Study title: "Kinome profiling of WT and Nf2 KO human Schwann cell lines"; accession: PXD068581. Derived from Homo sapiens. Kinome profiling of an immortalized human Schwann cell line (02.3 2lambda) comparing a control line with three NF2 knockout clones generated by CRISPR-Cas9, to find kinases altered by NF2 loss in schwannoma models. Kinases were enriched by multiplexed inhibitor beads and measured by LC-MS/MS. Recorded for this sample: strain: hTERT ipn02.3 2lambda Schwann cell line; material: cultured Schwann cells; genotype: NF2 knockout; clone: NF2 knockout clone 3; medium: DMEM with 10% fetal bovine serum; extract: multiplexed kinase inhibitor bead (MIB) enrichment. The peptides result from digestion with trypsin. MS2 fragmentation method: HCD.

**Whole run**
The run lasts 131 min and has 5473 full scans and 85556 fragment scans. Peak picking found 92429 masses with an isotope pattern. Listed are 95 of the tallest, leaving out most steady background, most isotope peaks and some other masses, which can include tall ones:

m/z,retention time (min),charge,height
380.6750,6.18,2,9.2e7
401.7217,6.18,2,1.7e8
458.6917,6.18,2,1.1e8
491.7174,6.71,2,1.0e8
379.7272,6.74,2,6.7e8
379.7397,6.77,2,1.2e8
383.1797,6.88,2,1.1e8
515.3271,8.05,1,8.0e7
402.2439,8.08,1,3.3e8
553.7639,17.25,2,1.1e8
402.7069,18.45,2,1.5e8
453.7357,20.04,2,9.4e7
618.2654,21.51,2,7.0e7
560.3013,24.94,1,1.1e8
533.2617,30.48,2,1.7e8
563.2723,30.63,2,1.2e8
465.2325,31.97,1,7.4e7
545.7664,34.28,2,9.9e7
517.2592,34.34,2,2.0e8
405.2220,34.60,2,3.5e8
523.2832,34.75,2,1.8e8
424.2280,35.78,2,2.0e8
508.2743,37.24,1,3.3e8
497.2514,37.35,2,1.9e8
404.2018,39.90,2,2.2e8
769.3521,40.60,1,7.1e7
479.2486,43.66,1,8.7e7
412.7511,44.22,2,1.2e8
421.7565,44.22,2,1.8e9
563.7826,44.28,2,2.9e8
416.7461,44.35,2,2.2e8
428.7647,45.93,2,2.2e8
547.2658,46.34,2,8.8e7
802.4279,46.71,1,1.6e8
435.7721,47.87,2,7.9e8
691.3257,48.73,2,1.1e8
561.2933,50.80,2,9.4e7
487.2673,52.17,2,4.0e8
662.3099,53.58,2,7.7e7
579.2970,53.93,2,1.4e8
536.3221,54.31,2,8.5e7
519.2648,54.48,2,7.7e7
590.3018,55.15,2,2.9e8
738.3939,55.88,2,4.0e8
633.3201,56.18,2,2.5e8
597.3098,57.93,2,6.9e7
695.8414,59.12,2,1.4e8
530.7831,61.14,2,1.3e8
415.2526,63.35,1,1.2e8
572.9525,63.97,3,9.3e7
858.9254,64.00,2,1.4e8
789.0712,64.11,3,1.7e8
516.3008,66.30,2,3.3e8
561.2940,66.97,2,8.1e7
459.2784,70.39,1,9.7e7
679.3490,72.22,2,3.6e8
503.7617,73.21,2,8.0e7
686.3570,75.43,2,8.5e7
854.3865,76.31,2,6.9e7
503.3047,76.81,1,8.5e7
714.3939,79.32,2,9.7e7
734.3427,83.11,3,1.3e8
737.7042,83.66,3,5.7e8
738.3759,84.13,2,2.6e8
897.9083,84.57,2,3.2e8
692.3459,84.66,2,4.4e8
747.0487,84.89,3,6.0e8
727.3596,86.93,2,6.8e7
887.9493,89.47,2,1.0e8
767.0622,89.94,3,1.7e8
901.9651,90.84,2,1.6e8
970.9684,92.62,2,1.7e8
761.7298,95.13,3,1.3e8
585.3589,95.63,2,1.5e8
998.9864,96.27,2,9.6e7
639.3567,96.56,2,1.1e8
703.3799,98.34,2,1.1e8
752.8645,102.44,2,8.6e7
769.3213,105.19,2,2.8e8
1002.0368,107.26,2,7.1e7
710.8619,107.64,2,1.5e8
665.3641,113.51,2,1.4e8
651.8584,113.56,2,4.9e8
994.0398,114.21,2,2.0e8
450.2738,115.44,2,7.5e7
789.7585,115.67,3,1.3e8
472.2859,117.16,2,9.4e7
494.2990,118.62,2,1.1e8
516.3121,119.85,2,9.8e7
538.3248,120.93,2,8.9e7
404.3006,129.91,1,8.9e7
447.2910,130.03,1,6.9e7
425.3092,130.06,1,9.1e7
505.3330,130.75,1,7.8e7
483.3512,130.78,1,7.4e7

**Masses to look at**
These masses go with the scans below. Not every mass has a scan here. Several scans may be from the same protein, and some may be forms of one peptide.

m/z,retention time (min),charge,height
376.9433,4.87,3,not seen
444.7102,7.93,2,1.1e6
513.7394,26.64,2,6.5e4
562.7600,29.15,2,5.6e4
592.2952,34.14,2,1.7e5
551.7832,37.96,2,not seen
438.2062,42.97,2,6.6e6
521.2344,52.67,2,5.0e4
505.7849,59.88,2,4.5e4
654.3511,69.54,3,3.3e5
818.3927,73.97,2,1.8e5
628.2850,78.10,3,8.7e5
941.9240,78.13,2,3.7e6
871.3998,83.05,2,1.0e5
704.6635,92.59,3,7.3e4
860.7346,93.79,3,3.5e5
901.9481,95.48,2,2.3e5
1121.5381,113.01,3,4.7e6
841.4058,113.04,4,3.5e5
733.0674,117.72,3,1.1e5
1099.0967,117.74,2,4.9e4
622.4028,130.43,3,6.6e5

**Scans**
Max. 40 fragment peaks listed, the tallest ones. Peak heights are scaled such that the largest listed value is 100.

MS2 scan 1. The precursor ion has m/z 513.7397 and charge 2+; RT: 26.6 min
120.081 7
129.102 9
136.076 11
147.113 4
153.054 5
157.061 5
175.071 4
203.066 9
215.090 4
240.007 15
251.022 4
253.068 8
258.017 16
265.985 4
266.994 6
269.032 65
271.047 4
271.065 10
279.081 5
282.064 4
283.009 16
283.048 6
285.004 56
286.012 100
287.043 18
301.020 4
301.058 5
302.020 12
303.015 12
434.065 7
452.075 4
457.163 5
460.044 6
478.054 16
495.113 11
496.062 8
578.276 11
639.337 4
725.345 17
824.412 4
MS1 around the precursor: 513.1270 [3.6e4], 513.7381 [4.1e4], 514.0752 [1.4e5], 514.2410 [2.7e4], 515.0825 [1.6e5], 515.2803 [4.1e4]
Marked peaks: 120.08 (F immonium); 129.10 (y1-H2O+); 147.11 (y1+); 175.07 (a2+); 203.07 (b2+); 578.28 (y5+); 725.35 (y6+); 824.41 (y7+)
Call: SDVFTNSEK (fairly confident, 90%)
Source protein: Exocyst complex component 5 (EXOC5, O00471)

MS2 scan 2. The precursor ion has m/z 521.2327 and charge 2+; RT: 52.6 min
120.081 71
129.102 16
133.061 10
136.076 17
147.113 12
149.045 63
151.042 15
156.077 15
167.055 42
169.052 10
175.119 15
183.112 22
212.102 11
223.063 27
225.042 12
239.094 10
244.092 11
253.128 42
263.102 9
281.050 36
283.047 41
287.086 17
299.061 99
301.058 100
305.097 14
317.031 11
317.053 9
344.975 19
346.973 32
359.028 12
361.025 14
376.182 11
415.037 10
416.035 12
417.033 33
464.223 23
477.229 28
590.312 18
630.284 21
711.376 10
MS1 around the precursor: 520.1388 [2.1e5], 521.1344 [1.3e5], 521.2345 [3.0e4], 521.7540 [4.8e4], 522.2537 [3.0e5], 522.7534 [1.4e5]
Marked peaks: 120.08 (F immonium); 156.08 (y1+); 253.13 (y2+); 263.10 (b2+); 464.22 (y4+)
Call: FDDSLPNPH (leaning, 70%)
Source protein: Serine/threonine-protein kinase 17B (STK17B, O94768), if the peptide is right

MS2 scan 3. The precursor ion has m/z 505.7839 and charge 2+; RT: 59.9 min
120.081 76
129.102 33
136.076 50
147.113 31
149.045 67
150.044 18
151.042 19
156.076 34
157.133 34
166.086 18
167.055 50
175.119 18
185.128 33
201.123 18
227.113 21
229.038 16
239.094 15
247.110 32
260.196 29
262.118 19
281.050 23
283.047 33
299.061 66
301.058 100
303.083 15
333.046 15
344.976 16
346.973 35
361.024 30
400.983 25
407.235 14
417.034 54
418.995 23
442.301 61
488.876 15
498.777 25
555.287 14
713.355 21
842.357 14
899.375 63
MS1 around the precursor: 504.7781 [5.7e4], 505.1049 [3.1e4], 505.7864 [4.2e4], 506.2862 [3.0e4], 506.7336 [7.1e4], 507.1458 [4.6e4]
Marked peaks: 156.08 (y1+); 157.13 (a2+); 185.13 (b2+); 227.11 (y2+); 555.29 (y6+); 713.36 (y8+)
Call: LALSAASGLAH (leaning, 80%)
Source protein: Activin receptor type-1B (ACVR1B, P36896), if the peptide is right

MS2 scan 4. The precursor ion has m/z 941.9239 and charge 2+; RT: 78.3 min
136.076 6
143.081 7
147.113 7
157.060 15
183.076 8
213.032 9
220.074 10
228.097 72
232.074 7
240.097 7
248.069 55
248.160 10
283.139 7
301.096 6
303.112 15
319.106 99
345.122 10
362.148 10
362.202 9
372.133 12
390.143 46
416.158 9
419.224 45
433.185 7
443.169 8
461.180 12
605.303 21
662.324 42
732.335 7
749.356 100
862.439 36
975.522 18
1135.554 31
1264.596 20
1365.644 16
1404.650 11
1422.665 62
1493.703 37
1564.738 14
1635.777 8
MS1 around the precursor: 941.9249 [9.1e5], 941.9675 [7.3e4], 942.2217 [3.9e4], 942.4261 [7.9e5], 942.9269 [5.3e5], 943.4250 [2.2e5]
Marked peaks: 143.08 (internal AA); 147.11 (y1+); 220.07 (a2+); 232.07 (internal C[+57.0215]A); 248.07 (b2+); 248.16 (y2+); 301.10 (b3-H2O+); 303.11 (internal C[+57.0215]AA); 319.11 (b3+); 362.15 (a4+); 362.20 (y3+); 372.13 (b4-H2O+); 390.14 (b4+); 419.22 (y4+); 433.19 (a5+); 443.17 (b5-H2O+); 461.18 (b5+); 605.30 (y5+); 662.32 (y6+); 732.34 (y7-NH3+); 749.36 (y7+); 862.44 (y8+); 975.52 (y9+); 1135.55 (y10+); 1264.60 (y11+); 1365.64 (y12+); 1404.65 (y13-H2O+); 1422.67 (y13+); 1493.70 (y14+); 1564.74 (y15+); 1635.78 (y16+)
Call: SC[+57.0215]AAAGTEC[+57.0215]LISGWGNTK (confident, 99%)
Source protein: Trypsin (P00761, Sus scrofa), a common contaminant

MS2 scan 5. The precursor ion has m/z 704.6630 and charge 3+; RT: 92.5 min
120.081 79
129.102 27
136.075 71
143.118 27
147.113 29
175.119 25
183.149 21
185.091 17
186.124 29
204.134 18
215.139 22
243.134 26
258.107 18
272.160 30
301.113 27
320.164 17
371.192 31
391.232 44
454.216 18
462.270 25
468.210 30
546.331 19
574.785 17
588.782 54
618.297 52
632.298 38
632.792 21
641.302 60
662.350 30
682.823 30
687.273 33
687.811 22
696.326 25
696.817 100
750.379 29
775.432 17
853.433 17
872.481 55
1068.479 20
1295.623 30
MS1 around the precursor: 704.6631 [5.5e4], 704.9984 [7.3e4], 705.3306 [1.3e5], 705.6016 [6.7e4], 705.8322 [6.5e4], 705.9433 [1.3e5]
Marked peaks: 120.08 (F immonium); 129.10 (y1-H2O+); 136.08 (Y immonium); 147.11 (y1+); 215.14 (a2+); 243.13 (b2+); 371.19 (b3+); 391.23 (y3+); 462.27 (y4+); 662.35 (y6+); 775.43 (y7+); 872.48 (y8+)
Call: LEQYYDPSDEPIAEAPFK (fairly confident, 90%)
Source protein: Mitogen-activated protein kinase 1 (MAPK1, P28482)

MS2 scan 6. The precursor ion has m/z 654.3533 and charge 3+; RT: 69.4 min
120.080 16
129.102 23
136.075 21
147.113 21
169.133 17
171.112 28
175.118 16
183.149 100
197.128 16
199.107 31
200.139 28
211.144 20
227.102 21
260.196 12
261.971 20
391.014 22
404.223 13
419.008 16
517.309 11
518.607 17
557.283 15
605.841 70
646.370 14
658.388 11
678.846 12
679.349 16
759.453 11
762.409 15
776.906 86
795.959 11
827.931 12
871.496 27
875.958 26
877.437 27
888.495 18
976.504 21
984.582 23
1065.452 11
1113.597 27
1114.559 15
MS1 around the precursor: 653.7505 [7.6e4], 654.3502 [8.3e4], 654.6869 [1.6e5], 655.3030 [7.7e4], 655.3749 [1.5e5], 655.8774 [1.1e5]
Marked peaks: 175.12 (y1+); 183.15 (a2+); 211.14 (b2+); 557.28 (y11++); 678.85 (y14++); 679.35 (y14++ isotope); 762.41 (y8+); 776.91 (y16++); 875.96 (y18++); 877.44 (y9+); 976.50 (y10+)
Call: PIPTPVGSVHVDSGASAITR (fairly confident, 90%)
Source protein: Casein kinase I isoform gamma-1 (CSNK1G1, Q9HCP0)

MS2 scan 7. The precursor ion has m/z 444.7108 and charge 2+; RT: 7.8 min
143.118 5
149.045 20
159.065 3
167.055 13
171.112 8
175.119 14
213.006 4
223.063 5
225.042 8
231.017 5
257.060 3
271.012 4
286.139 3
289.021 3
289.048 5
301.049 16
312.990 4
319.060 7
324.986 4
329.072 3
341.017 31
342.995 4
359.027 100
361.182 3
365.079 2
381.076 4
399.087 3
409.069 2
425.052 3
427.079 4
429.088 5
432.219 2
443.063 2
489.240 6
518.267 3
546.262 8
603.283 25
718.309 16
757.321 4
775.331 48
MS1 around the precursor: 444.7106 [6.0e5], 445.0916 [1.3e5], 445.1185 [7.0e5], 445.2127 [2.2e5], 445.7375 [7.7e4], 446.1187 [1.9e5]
Marked peaks: 175.12 (y1+); 489.24 (y5+); 546.26 (y6+)
Call: DGGLGAAGDR (tentative, 60%); DGLGGAAGDR (doubtful, 10%)
The order of two neighbouring residues is in doubt.
Source protein: Docking protein 3 (DOK3, Q7L591), if the peptide is right

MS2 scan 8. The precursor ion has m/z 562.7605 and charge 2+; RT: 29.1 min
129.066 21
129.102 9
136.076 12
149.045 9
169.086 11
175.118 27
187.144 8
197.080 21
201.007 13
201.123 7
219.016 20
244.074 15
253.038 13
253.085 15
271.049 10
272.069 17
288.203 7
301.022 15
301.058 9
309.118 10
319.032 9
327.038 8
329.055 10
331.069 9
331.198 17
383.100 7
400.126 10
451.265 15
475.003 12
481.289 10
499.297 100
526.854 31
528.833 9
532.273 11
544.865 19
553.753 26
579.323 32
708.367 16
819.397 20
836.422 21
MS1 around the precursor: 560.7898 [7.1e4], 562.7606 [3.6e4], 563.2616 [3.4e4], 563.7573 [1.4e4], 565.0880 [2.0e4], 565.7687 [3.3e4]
Marked peaks: 136.08 (Y immonium); 175.12 (y1+); 272.07 (b2-NH3+); 288.20 (y2+); 400.13 (b3-NH3+); 451.27 (y3+); 553.75 (precursor-H2O++); 579.32 (y5+); 708.37 (y6+); 819.40 (y7-NH3+); 836.42 (y7+)
Call: QC[+57.0215]QEGAYLR (confident, 99%)
Source protein: Exocyst complex component 5 (EXOC5, O00471)

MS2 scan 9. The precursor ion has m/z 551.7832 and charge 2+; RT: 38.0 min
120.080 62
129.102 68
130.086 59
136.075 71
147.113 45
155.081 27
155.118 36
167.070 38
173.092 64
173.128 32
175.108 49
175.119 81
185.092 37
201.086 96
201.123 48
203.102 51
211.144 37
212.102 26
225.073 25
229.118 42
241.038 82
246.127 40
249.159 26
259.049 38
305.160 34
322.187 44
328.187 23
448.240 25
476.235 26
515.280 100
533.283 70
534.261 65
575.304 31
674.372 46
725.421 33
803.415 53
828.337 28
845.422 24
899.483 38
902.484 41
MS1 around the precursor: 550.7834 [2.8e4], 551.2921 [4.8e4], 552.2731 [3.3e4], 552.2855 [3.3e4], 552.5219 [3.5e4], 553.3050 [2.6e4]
Marked peaks: 129.10 (y1-H2O+); 130.09 (y1-NH3+); 147.11 (y1+); 173.09 (a2+); 201.09 (b2+); 201.12 (y2-NH3+); 328.19 (internal VEV); 476.24 (y4+); 575.30 (y5+); 674.37 (y6+); 803.42 (y7+); 902.48 (y8+)
Call: AEVEVVEEAK (confident, 99%)
Source protein: Casein kinase I isoform gamma-1 (CSNK1G1, Q9HCP0)

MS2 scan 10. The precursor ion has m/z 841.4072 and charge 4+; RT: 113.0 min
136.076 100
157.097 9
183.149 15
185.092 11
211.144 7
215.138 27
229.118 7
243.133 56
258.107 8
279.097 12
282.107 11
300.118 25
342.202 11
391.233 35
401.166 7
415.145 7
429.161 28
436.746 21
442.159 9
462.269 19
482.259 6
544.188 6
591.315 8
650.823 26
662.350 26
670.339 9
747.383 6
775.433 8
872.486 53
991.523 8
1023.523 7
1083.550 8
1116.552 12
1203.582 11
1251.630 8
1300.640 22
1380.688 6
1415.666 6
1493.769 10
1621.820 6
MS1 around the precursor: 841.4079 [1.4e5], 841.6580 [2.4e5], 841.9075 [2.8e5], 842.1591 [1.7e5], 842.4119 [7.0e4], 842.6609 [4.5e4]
Relative to scan 5, this peptide measures about 1250.63 Da heavier. Shared peaks include that scan's b2+, y3+, y4+, y6+, y7+ and y8+. Shifted by that mass: scan 5's b3+ to 1621.82 (b14+ here).
Marked peaks: 136.08 (Y immonium); 157.10 (internal PS-CO); 183.15 (internal PI-CO); 185.09 (internal PS); 211.14 (internal PI); 215.14 (a2+); 229.12 (internal EV); 243.13 (b2+); 258.11 (internal EQ); 279.10 (internal YD); 282.11 (internal DPS-H2O); 300.12 (internal DPS); 342.20 (b3+); 391.23 (y3+); 415.15 (internal DPSD); 429.16 (internal PSDE); 436.75 (y8++); 442.16 (internal YYD); 462.27 (y4+); 482.26 (internal PIAEA); 591.32 (y5+); 650.82 (y12++); 662.35 (y6+); 670.34 (b6+); 747.38 (b13++); 775.43 (y7+); 872.49 (y8+); 991.52 (b9+); 1116.55 (y10+); 1203.58 (y11+); 1251.63 (b11+); 1300.64 (y12+); 1415.67 (y13+); 1493.77 (b13+); 1621.82 (b14+)
Call: IEVEQALAHPYLEQYYDPSDEPIAEAPFK (confident, 99%)
Source protein: Mitogen-activated protein kinase 1 (MAPK1, P28482)

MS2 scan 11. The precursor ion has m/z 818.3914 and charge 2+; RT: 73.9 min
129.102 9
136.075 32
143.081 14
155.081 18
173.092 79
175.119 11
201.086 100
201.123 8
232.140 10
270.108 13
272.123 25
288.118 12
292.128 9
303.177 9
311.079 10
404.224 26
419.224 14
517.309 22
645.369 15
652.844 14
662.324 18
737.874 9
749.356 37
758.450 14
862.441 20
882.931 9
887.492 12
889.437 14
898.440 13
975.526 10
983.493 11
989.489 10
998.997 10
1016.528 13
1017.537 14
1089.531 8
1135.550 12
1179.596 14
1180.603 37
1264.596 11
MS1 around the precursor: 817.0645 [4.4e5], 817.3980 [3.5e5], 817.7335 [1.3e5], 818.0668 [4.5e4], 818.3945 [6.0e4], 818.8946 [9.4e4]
Relative to scan 4, the neutral mass is about 247.07 Da lighter. The peaks in common include that scan's y4+, y6+, y7+, y8+, y9+, y10+ and y11+. Shifted by that mass: that scan's b4+ to 143.08 (b2+ here).
Marked peaks: 129.10 (y1-H2O+); 143.08 (b2+); 419.22 (y4+); 662.32 (y6+); 749.36 (y7+); 862.44 (y8+); 975.53 (y9+); 1135.55 (y10+); 1264.60 (y11+)
Call: AAAGTEC[+57.0215]LISGWGNTK (confident, 99%)
Source protein: Trypsin (P00761, Sus scrofa), a common contaminant

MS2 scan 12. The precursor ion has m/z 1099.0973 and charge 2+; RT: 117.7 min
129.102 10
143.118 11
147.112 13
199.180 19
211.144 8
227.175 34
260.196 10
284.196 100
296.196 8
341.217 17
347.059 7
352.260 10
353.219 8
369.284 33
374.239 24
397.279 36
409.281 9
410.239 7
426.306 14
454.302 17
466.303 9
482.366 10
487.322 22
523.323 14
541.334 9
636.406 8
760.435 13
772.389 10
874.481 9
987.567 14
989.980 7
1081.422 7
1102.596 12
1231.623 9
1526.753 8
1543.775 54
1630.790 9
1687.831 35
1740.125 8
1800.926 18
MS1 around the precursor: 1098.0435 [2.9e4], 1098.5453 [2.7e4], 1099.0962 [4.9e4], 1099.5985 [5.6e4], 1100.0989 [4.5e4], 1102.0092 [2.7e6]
Marked peaks: 129.10 (y1-H2O+); 147.11 (y1+); 199.18 (a2+); 227.18 (b2+); 260.20 (y2+); 284.20 (b3+); 341.22 (internal IIN); 369.28 (a4+); 374.24 (y3+); 397.28 (b4+); 454.30 (internal IINL); 487.32 (y4+); 636.41 (b7-H2O+); 760.44 (y6+); 772.39 (y13++); 874.48 (y7+); 987.57 (y8+); 1102.60 (y9+); 1231.62 (y10+); 1526.75 (y13-NH3+); 1543.78 (y13+); 1687.83 (y15+); 1800.93 (y16+)
Call: ILGILGSPSQEDLNC[+57.0215]IINLK (confident, 99%)
Source protein: Mitogen-activated protein kinase 1 (MAPK1, P28482)

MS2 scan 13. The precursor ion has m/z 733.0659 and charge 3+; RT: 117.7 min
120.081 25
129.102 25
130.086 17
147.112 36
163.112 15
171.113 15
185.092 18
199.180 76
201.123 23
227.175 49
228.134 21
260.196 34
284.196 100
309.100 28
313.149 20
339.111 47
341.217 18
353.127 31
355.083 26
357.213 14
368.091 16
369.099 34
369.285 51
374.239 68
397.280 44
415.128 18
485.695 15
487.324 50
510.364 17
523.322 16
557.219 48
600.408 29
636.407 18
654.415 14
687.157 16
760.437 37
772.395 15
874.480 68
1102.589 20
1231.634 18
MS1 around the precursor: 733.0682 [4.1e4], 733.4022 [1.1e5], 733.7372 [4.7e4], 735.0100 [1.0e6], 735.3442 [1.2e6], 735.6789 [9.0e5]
The same neutral mass as scan 12, in a different charge state and at about the same time. Shared peaks include that scan's y2+, y3+, y4+, y6+, y7+, y9+, y10+ and y13++.
Marked peaks: 129.10 (y1-H2O+); 130.09 (y1-NH3+); 147.11 (y1+); 171.11 (internal LG); 185.09 (internal SP); 199.18 (a2+); 227.18 (b2+); 228.13 (internal LN); 260.20 (y2+); 284.20 (b3+); 313.15 (internal PSQ); 341.22 (internal IIN); 357.21 (y3-NH3+); 369.29 (a4+); 374.24 (y3+); 397.28 (b4+); 487.32 (y4+); 510.36 (b5+); 557.22 (internal PSQED); 600.41 (y5+); 636.41 (b7-H2O+); 654.42 (b7+); 760.44 (y6+); 772.40 (y13++); 874.48 (y7+); 1102.59 (y9+); 1231.63 (y10+)
Call: ILGILGSPSQEDLNC[+57.0215]IINLK (confident, 99%)
Source protein: Mitogen-activated protein kinase 1 (MAPK1, P28482)

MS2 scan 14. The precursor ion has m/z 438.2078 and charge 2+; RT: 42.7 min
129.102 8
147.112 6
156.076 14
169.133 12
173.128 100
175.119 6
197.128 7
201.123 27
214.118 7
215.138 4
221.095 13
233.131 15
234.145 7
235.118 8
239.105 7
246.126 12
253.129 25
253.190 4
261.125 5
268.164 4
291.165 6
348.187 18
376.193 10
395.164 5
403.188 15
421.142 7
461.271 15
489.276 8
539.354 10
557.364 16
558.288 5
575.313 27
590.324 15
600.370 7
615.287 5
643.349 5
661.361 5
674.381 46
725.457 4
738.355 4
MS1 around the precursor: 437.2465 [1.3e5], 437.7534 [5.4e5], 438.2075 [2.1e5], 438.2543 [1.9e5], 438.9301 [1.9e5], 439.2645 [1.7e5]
Marked peaks: 156.08 (y1+); 197.13 (b2-CH4SO+); 233.13 (a2+); 235.12 (y2-H2O+); 253.13 (y2+); 261.13 (b2+); 615.29 (y5+)
Call: M[+15.9949]LTFNPH (tentative, 50%)
Source protein: Mitogen-activated protein kinase 1 (MAPK1, P28482) (or a close relative), if the peptide is right

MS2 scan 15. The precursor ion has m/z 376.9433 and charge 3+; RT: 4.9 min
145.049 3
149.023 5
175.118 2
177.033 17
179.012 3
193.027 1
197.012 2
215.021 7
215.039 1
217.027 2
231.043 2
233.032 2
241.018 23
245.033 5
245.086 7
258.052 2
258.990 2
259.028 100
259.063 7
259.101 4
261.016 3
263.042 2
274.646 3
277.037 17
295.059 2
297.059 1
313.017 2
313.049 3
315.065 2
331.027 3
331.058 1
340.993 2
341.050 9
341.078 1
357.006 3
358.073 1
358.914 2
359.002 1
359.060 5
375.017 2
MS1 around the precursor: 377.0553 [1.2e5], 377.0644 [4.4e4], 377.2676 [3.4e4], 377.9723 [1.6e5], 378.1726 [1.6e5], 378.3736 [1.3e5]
Marked peaks: none
Call: not identified

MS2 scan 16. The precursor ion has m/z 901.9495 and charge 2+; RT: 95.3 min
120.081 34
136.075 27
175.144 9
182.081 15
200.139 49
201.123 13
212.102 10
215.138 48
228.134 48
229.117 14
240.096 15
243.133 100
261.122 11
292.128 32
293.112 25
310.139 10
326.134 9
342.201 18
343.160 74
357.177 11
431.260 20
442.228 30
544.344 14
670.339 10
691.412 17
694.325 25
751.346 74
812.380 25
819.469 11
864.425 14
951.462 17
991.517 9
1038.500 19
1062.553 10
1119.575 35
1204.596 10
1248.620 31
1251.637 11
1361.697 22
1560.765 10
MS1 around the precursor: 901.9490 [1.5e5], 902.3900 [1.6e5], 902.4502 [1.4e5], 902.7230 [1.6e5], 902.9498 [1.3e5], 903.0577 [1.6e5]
Against scan 10, the neutral mass is about 1559.72 Da lighter. Shared peaks include that scan's b2+, b3+, b6+, b9+ and b11+.
Marked peaks: 136.08 (Y immonium); 182.08 (y1+); 215.14 (a2+); 243.13 (b2+); 292.13 (y2-H2O+); 293.11 (y2-NH3+); 310.14 (y2+); 342.20 (b3+); 357.18 (internal VEQ); 442.23 (internal EQAL); 670.34 (b6+); 812.38 (y6+); 991.52 (b9+); 1204.60 (y10+); 1251.64 (b11+); 1560.77 (y13+)
Call: IEVEQALAHPYLEQY (confident, 99%)
Source protein: Mitogen-activated protein kinase 1 (MAPK1, P28482)

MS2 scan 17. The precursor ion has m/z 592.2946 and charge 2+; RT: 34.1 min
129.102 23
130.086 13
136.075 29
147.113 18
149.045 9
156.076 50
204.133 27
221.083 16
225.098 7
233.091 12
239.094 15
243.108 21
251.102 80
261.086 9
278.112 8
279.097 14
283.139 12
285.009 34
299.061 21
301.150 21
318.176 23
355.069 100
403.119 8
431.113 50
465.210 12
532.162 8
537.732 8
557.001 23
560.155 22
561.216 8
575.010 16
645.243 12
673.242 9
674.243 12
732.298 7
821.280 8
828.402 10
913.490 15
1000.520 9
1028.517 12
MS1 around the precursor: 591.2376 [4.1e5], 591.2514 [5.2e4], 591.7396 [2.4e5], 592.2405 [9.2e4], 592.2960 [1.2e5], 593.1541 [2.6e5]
Marked peaks: 156.08 (y1+); 225.10 (y2-H2O+); 243.11 (y2+); 828.40 (b7+); 1000.52 (a9+); 1028.52 (b9+)
Call: RPTAEIC[+57.0215]LSH (leaning, 70%)
Source protein: Serine/threonine-protein kinase 17B (STK17B, O94768), if the peptide is right

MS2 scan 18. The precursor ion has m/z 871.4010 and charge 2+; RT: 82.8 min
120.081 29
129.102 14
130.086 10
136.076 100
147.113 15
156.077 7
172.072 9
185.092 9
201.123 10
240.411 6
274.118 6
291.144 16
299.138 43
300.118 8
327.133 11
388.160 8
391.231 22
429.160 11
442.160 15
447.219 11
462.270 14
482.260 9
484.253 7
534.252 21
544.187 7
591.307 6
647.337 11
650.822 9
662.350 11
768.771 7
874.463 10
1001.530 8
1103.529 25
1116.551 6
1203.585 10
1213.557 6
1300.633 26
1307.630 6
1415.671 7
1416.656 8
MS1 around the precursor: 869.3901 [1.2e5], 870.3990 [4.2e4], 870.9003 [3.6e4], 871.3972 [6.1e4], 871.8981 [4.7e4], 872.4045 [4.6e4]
Relative to scan 5, the neutral mass is about 370.18 Da lighter. Recurring here: that scan's y1+, y3+, y4+ and y6+.
Marked peaks: 120.08 (F immonium); 129.10 (y1-H2O+); 130.09 (y1-NH3+); 136.08 (Y immonium); 147.11 (y1+); 185.09 (internal PS); 299.14 (a2+); 300.12 (internal DPS); 327.13 (b2+); 391.23 (y3+); 429.16 (internal PSDE); 442.16 (b3+); 462.27 (y4+); 482.26 (internal PIAEA); 591.31 (y5+); 650.82 (y12++); 662.35 (y6+); 1001.53 (y9+); 1116.55 (y10+); 1203.59 (y11+); 1300.63 (y12+); 1415.67 (y13+)
Call: YYDPSDEPIAEAPFK (confident, 99%)
Source protein: Mitogen-activated protein kinase 1 (MAPK1, P28482)

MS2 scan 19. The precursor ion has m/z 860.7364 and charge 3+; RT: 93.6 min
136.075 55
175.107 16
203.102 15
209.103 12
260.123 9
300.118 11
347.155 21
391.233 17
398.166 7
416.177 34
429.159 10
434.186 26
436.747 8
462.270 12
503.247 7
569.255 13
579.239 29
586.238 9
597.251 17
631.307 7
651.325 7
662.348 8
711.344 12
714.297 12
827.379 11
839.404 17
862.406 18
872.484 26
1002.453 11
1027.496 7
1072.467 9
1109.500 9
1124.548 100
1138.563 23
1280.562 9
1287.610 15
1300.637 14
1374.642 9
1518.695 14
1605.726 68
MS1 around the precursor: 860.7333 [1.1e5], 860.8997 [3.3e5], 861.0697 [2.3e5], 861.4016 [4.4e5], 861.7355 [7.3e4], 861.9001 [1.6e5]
Compared with scan 5, this peptide measures about 468.22 Da heavier. Recurring here: scan 5's y3+, y4+, y6+ and y8+. Shifted by that mass: that scan's b2+ to 711.34 (b6+ here), b3+ to 839.40 (b7+ here).
Marked peaks: 136.08 (Y immonium); 209.10 (b2+); 300.12 (internal DPS); 391.23 (y3+); 429.16 (internal PSDE); 436.75 (y8++); 462.27 (y4+); 503.25 (internal PYLE); 631.31 (internal PYLEQ); 662.35 (y6+); 711.34 (b6+); 839.40 (b7+); 872.48 (y8+); 1280.56 (b10+); 1300.64 (y12+)
Call: AHPYLEQYYDPSDEPIAEAPFK (fairly confident, 90%)
Source protein: Mitogen-activated protein kinase 1 (MAPK1, P28482)

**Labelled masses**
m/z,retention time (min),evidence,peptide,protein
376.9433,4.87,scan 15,not assigned,-
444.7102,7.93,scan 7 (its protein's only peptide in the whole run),DGGLGAAGDR (uncertain),"DOK3, if the peptide is right (rests on one peptide)"
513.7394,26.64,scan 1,SDVFTNSEK,EXOC5
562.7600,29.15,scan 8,QC[+57.0215]QEGAYLR,EXOC5
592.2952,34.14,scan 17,RPTAEIC[+57.0215]LSH (uncertain),"STK17B, if the peptide is right"
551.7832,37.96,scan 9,AEVEVVEEAK,CSNK1G1
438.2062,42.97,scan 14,M[+15.9949]LTFNPH (only a guess),"MAPK1 (or a close relative), if the peptide is right"
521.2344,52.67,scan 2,FDDSLPNPH (uncertain),"STK17B, if the peptide is right"
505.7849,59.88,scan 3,LALSAASGLAH (uncertain),"ACVR1B, if the peptide is right"
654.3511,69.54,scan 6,PIPTPVGSVHVDSGASAITR,CSNK1G1
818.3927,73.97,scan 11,AAAGTEC[+57.0215]LISGWGNTK,"Trypsin (P00761) of Sus scrofa, a contaminant"
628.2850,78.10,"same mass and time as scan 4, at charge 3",SC[+57.0215]AAAGTEC[+57.0215]LISGWGNTK,"Trypsin (P00761) of Sus scrofa, a contaminant"
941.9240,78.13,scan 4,SC[+57.0215]AAAGTEC[+57.0215]LISGWGNTK,"Trypsin (P00761) of Sus scrofa, a contaminant"
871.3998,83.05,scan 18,YYDPSDEPIAEAPFK,MAPK1
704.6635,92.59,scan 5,LEQYYDPSDEPIAEAPFK,MAPK1
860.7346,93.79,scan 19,AHPYLEQYYDPSDEPIAEAPFK,MAPK1
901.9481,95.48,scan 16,IEVEQALAHPYLEQY,MAPK1
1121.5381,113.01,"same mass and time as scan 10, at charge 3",IEVEQALAHPYLEQYYDPSDEPIAEAPFK,MAPK1
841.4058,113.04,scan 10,IEVEQALAHPYLEQYYDPSDEPIAEAPFK,MAPK1
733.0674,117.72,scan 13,ILGILGSPSQEDLNC[+57.0215]IINLK,MAPK1
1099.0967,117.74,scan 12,ILGILGSPSQEDLNC[+57.0215]IINLK,MAPK1
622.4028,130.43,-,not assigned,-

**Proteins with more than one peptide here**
- Scans 1 and 8: 2 peptides of Exocyst complex component 5 (EXOC5, O00471). These scans cover residues 147-155 and 235-243 of its 708 residues.
- Scans 4 and 11: 2 peptides of Trypsin (P00761, Sus scrofa), a common contaminant. These scans cover residues 116-133 of its 231 residues.
- Scans 5, 10, 12, 13, 16, 18 and 19: 6 peptides of Mitogen-activated protein kinase 1 (MAPK1, P28482). These scans cover residues 240-259 and 302-330 of its 360 residues. Scan 14 may belong here too.
- Scans 6 and 9: 2 peptides of Casein kinase I isoform gamma-1 (CSNK1G1, Q9HCP0). These scans cover residues 332-351 and 396-405 of its 422 residues.